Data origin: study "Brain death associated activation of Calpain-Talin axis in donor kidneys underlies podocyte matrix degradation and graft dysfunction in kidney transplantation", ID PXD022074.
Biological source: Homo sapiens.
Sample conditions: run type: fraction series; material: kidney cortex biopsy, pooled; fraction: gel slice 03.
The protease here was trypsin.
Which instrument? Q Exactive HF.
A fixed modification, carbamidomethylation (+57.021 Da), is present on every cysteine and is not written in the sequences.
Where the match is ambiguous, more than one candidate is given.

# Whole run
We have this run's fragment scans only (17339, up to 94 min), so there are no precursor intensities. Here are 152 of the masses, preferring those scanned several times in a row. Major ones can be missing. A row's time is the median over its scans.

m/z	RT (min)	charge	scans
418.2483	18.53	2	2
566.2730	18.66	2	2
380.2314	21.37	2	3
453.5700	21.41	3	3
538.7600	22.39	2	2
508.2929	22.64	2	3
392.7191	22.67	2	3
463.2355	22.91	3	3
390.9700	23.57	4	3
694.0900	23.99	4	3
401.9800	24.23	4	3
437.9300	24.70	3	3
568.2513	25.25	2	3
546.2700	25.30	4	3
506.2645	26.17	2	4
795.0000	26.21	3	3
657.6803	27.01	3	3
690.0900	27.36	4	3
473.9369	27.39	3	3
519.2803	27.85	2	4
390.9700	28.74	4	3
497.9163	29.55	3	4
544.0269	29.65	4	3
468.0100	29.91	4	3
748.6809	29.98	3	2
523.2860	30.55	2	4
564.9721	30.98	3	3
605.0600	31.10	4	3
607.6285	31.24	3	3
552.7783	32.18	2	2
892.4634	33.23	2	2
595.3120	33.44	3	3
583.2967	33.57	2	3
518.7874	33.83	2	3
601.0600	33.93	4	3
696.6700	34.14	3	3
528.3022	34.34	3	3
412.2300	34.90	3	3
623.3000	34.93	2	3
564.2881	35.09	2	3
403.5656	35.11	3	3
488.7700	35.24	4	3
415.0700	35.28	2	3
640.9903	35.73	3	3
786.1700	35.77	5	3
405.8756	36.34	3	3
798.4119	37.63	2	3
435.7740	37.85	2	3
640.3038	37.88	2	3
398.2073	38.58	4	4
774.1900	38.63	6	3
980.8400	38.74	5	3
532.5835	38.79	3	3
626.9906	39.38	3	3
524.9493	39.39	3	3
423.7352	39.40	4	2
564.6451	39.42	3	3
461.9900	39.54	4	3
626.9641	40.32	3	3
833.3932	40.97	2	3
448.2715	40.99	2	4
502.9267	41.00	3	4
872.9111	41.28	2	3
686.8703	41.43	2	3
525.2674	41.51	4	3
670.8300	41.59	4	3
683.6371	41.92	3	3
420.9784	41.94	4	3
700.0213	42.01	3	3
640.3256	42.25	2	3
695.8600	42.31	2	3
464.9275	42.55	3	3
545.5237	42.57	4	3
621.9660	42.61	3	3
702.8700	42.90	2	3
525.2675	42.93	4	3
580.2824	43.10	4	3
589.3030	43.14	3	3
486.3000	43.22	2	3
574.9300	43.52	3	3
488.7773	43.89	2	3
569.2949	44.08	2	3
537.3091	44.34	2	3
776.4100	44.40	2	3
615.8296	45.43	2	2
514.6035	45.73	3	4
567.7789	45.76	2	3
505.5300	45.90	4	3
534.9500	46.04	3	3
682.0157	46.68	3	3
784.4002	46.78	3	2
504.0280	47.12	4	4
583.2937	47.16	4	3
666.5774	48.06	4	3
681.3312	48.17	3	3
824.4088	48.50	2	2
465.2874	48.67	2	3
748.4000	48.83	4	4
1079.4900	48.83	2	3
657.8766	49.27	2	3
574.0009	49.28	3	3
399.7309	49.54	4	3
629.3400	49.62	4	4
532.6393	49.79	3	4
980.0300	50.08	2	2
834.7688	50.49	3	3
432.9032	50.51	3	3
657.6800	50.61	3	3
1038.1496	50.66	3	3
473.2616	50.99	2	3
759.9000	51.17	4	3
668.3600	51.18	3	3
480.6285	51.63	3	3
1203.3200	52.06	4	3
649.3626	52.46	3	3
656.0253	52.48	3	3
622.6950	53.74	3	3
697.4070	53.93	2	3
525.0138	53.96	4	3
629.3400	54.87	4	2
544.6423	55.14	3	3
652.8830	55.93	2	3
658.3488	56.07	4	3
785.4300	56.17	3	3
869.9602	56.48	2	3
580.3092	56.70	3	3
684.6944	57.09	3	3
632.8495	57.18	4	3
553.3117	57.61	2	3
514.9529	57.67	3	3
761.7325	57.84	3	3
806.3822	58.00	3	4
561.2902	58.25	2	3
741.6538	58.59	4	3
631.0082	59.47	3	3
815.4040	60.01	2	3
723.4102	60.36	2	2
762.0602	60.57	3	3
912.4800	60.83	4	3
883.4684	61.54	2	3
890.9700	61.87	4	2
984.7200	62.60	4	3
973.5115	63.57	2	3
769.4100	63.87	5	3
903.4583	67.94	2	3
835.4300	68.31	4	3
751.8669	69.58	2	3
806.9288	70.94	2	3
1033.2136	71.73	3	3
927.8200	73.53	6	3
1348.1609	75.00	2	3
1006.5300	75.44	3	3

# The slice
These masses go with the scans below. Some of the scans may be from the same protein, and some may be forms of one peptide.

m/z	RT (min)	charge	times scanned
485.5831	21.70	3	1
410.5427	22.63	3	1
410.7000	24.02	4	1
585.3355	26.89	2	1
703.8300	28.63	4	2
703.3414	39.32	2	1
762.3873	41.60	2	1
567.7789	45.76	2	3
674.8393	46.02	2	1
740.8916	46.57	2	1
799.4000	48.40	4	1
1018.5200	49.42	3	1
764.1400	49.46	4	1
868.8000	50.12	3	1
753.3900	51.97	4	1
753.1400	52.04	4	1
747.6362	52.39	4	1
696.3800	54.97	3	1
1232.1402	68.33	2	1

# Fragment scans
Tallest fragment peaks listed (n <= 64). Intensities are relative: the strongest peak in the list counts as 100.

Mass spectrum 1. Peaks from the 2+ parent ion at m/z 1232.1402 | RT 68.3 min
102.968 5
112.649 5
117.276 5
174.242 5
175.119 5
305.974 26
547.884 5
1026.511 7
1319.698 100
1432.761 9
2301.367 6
Putative peptide: LQAM(+15.99)WGQSLLPPVSTSFTTGGLR (60%)
Peak assignments:
175.119	y1
1026.511	y10
1319.698	y13
1432.761	y14

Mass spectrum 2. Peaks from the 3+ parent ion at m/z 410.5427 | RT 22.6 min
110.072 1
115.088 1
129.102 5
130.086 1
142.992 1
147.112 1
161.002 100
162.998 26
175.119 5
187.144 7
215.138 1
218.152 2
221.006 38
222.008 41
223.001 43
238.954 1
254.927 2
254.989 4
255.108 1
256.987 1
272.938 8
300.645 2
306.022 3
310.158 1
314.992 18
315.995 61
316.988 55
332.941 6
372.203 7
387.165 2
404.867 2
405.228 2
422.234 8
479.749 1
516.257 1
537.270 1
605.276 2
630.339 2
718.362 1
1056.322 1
Putative peptide: DRDGRPQVMR (90%)
Peak assignments:
175.119	y1
255.108	b2-NH3
300.645	b5 2+
372.203	y9 3+
387.165	b3
404.867	precursor-NH3 3+
405.228	y3
422.234	y7 2+
479.749	y8 2+
516.257	y4-NH3
630.339	y5

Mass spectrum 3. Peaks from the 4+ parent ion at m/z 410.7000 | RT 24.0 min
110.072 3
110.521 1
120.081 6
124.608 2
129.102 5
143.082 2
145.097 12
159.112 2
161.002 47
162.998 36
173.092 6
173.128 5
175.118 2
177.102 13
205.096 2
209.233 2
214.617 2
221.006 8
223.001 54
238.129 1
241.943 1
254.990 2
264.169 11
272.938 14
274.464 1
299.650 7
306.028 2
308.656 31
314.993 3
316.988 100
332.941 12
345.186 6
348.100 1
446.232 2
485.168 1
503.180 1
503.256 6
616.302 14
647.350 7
Putative peptide: unassigned

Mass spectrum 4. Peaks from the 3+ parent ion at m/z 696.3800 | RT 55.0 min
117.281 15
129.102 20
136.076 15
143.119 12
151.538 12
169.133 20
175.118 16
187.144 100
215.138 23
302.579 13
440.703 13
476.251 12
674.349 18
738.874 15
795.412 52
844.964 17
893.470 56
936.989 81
Putative peptide: TLSPVLESPRDLQFSEIR (90%)
Peak assignments:
175.118	y1
187.144	a2
215.138	b2
674.349	y11 2+
738.874	y12 2+
795.412	y13 2+
893.470	y15 2+
936.989	y16 2+

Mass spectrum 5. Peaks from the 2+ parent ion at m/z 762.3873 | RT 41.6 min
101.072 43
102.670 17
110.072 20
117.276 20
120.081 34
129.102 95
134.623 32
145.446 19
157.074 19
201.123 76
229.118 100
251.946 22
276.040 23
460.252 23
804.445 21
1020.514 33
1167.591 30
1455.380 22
Putative peptide: DLQFSEIRETSAK (90%)
Peak assignments:
101.072	Q immonium
120.081	F immonium
129.102	y1-H2O
201.123	a2
229.118	b2
804.445	y7
1020.514	y9
1167.591	y10

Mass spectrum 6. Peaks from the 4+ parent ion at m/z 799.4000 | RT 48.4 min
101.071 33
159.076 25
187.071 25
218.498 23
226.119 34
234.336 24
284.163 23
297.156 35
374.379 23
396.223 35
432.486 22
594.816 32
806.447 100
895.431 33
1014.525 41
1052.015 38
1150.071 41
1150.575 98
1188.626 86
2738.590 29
Putative peptide: DAQGQPQAVPVAGDENEVTVPGLDPDRKYK selected as M+1 (60%)
Peak assignments:
101.071	Q immonium
159.076	a2
187.071	b2
226.119	int QP
297.156	int PQA
396.223	int PQAV
594.816	y10 2+
806.447	y6
895.431	b9
1052.015	y19 2+
1150.071	y21 2+
1150.575	y21 2+ iso1
1188.626	y10

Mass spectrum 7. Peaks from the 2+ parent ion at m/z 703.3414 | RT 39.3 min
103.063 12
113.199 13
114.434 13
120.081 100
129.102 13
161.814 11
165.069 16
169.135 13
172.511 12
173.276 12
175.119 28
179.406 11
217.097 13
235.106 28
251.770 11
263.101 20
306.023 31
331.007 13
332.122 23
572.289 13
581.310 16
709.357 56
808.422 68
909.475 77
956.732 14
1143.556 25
Putative peptide: FDSFTVQYKDR (99%)
Peak assignments:
120.081	F immonium
175.119	y1
235.106	a2
263.101	b2
332.122	b3-H2O
572.289	y9 2+
581.310	y4
709.357	y5
808.422	y6
909.475	y7

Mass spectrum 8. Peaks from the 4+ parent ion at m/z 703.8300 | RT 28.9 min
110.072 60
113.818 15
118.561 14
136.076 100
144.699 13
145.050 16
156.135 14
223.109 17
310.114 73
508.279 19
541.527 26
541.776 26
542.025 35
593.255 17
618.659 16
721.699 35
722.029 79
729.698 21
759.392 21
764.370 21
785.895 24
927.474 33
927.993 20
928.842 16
Putative peptide: unidentified

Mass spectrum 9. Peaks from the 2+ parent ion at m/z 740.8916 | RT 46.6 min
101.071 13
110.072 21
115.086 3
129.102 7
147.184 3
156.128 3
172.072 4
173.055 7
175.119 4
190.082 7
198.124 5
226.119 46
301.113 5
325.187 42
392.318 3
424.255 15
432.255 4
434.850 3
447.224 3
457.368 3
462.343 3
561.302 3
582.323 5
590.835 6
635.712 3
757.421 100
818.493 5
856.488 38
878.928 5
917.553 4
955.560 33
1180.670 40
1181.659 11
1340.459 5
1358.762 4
Putative peptide: DGQPQVVPVEGSLR (99%)
Peak assignments:
101.071	Q immonium
173.055	b2
175.119	y1
198.124	int QP-CO
226.119	int QP
301.113	b3
325.187	int PQV
424.255	int PQVV
432.255	y4
561.302	y5
582.323	y11-NH3 2+
590.835	y11 2+
757.421	y7
856.488	y8
955.560	y9
1180.670	y11

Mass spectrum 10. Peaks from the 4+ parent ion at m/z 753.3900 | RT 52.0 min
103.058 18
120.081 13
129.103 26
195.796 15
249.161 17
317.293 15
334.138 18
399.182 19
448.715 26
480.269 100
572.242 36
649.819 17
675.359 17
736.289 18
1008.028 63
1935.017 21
Putative peptide: DRDGQPQVVPVEGSLREVSVPGLDPAHR selected as M+1 (60%)
Peak assignments:
399.182	b7 2+
448.715	b8 2+
480.269	y4
572.242	b5
1008.028	y19 2+

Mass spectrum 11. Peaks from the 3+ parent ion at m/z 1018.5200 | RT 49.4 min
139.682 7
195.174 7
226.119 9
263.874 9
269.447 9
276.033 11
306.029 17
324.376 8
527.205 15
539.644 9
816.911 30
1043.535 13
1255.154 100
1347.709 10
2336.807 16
Putative peptide: DKDGQPQVVPVAADQREVTVYNLEPER selected as M+1 (60%)
Peak assignments:
226.119	b2-H2O
527.205	b5-NH3
816.911	y13 2+
1043.535	y18 2+
1255.154	y22 2+
1347.709	y24 2+

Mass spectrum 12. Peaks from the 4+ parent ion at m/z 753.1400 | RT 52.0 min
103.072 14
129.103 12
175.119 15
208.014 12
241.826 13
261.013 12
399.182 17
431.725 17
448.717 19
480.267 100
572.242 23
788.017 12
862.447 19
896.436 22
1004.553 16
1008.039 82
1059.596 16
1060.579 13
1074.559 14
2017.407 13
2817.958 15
Putative peptide: DRDGQPQVVPVEGSLREVSVPGLDPAHR (90%)
Peak assignments:
175.119	y1
399.182	b7 2+
431.725	y8 2+
448.717	b8 2+
480.267	y4
572.242	b5
862.447	y8
896.436	b8
1008.039	y19 2+
1074.559	b20 2+

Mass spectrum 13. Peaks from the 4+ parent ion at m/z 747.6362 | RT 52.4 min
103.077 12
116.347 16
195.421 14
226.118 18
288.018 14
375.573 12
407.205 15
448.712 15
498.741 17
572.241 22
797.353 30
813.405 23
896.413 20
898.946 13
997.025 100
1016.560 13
Putative peptide: DRDGQPQVVPVAADQREVTIPDLEPSR (60%)
Peak assignments:
226.118	int QP
407.205	y7 2+
448.712	b8 2+
572.241	b5
797.353	b7
813.405	y7
896.413	b8
898.946	y16 2+
997.025	y18 2+

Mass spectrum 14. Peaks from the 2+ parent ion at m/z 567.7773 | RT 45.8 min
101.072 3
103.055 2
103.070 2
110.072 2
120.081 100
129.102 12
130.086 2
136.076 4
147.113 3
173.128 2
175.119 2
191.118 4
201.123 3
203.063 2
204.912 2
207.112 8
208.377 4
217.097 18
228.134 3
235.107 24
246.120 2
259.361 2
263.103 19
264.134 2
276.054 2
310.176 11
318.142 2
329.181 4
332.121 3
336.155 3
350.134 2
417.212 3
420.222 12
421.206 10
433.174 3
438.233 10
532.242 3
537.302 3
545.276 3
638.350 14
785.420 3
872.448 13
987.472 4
Relative to scan 7, the neutral mass is about 271.13 Da lighter. Recurring here: scan 7's b2. Moved by the same mass: that scan's y4 to 310.176 (y2 here), y5 to 438.233 (y3 here), y6 to 537.302 (y4 here), y7 to 638.350 (y5 here).
Putative peptide: FDSFTVQYK (99%)
Peak assignments:
101.072	Q immonium
120.081	F immonium
129.102	y1-H2O
130.086	y1-NH3
136.076	Y immonium
147.113	y1
173.128	int TV-CO
201.123	int TV
228.134	int VQ
235.107	a2
263.103	b2
310.176	y2
318.142	int SFT-H2O
329.181	int TVQ
332.121	b3-H2O
336.155	int SFT
350.134	b3
420.222	y3-H2O
421.206	y3-NH3
438.233	y3
537.302	y4
638.350	y5
785.420	y6
872.448	y7
987.472	y8

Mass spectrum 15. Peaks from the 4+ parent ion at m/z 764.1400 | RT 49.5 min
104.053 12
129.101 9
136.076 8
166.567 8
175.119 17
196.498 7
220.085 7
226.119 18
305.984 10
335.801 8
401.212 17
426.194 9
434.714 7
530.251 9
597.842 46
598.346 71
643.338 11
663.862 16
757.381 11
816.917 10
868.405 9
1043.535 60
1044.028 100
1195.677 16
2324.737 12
Putative peptide: DKDGQPQVVPVAADQREVTVYNLEPER selected as M+1 (90%)
Peak assignments:
136.076	Y immonium
175.119	y1
226.119	b2-H2O
401.212	y3
426.194	b8-NH3 2+
434.714	b8 2+
530.251	y4
643.338	y5
757.381	y6
816.917	y13 2+
868.405	b8
1043.535	y18 2+
1044.028	y18 2+ iso1

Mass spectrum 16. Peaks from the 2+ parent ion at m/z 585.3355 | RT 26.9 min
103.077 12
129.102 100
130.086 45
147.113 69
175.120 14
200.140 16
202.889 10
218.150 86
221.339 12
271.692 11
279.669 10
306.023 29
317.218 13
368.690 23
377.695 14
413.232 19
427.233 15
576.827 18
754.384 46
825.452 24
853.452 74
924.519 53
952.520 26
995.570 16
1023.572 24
Putative peptide: QRVGPESVVAK (90%)
Peak assignments:
129.102	y1-H2O
130.086	y1-NH3
147.113	y1
200.140	y2-H2O
218.150	y2
317.218	y3
368.690	b7-H2O 2+
377.695	b7 2+
427.233	b8 2+
576.827	precursor-NH3 2+
754.384	b7
825.452	a8
853.452	b8
952.520	b9

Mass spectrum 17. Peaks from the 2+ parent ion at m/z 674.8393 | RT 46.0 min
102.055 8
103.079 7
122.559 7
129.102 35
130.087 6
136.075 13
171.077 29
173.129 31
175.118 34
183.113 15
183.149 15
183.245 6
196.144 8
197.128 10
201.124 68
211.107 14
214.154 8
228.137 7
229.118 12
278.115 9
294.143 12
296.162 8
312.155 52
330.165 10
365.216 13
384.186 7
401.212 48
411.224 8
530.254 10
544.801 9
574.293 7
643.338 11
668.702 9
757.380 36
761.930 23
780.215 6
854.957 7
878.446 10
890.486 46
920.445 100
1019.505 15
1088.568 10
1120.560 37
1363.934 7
Putative peptide: EVTVYNLEPER (99%)
Peak assignments:
102.055	a1
136.075	Y immonium
175.118	y1
201.124	a2
211.107	b2-H2O
229.118	b2
312.155	b3-H2O
330.165	b3
384.186	y3-NH3
401.212	y3
411.224	b4-H2O
530.254	y4
643.338	y5
757.380	y6
920.445	y7
1019.505	y8
1120.560	y9

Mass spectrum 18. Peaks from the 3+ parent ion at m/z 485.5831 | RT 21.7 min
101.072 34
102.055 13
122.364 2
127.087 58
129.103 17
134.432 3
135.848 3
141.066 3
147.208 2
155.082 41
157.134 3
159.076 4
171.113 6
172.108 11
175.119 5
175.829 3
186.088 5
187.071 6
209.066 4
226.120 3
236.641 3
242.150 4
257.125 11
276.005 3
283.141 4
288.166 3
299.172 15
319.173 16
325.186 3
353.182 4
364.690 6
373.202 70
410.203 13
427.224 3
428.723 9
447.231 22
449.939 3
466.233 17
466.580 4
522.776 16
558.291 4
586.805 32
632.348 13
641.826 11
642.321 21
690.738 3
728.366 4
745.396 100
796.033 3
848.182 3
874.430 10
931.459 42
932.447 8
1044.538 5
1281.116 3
Putative peptide: (+42.01)-AEPALLPAAQM(+15.99)ER (75%)
Peak assignments:
101.072	Q immonium
102.055	E immonium
175.119	y1
466.233	y8 2+
522.776	y9 2+
558.291	y10 2+
931.459	y8
1044.538	y9

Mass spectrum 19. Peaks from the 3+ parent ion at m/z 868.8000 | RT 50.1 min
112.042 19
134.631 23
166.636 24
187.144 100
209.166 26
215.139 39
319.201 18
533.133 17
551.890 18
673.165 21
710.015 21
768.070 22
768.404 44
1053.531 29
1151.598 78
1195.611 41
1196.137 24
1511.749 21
Putative peptide: TLSPVLESPRDLQFSEIRETSAK selected as M+1 (60%)
Peak assignments:
187.144	a2
215.139	b2
768.070	y20 3+
768.404	y20 3+ iso1
1053.531	y18 2+
1151.598	y20 2+
1195.611	b11

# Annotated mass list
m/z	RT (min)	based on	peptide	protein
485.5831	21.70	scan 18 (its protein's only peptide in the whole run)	(+42.01)-AEPALLPAAQM(+15.99)ER (uncertain)	ARHGAP40, if the peptide is right (rests on one peptide)
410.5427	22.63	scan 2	DRDGRPQVMR	TNXB
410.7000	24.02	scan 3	no label	-
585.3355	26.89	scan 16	QRVGPESVVAK	TNXB
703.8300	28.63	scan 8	no label	-
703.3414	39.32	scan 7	FDSFTVQYKDR	TNXB
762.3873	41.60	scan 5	DLQFSEIRETSAK	TNXB (or a close relative)
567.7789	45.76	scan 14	FDSFTVQYK	TNXB
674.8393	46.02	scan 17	EVTVYNLEPER	TNXB
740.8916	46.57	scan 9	DGQPQVVPVEGSLR	TNXB
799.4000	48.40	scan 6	DAQGQPQAVPVAGDENEVTVPGLDPDRKYK selected as M+1 (uncertain)	TNXB, if the peptide is right
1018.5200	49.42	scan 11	DKDGQPQVVPVAADQREVTVYNLEPER selected as M+1 (uncertain)	TNXB, if the peptide is right
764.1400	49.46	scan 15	DKDGQPQVVPVAADQREVTVYNLEPER selected as M+1	TNXB
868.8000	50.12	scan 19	TLSPVLESPRDLQFSEIRETSAK selected as M+1 (uncertain)	TNXB (or a close relative), if the peptide is right
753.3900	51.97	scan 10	DRDGQPQVVPVEGSLREVSVPGLDPAHR selected as M+1 (uncertain)	TNXB, if the peptide is right
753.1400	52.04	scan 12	DRDGQPQVVPVEGSLREVSVPGLDPAHR	TNXB
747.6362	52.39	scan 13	DRDGQPQVVPVAADQREVTIPDLEPSR (uncertain)	TNXB, if the peptide is right
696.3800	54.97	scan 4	TLSPVLESPRDLQFSEIR	TNXB (or a close relative)
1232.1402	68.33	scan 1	LQAM(+15.99)WGQSLLPPVSTSFTTGGLR (uncertain)	TNXB, if the peptide is right

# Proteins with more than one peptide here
- Scans 2, 4, 5, 7, 9, 12, 14, 15, 16 and 17: 10 peptides of Tenascin-X (TNXB, P22105). These scans cover residues 1336-1346, 1399-1409, 1510-1536, 1812-1839, 2772-2781 and 3751-3773 of its 4244 residues. 2 of the peptides could also come from a close relative. Scans 1, 6, 10, 11, 13 and 19 may belong here too.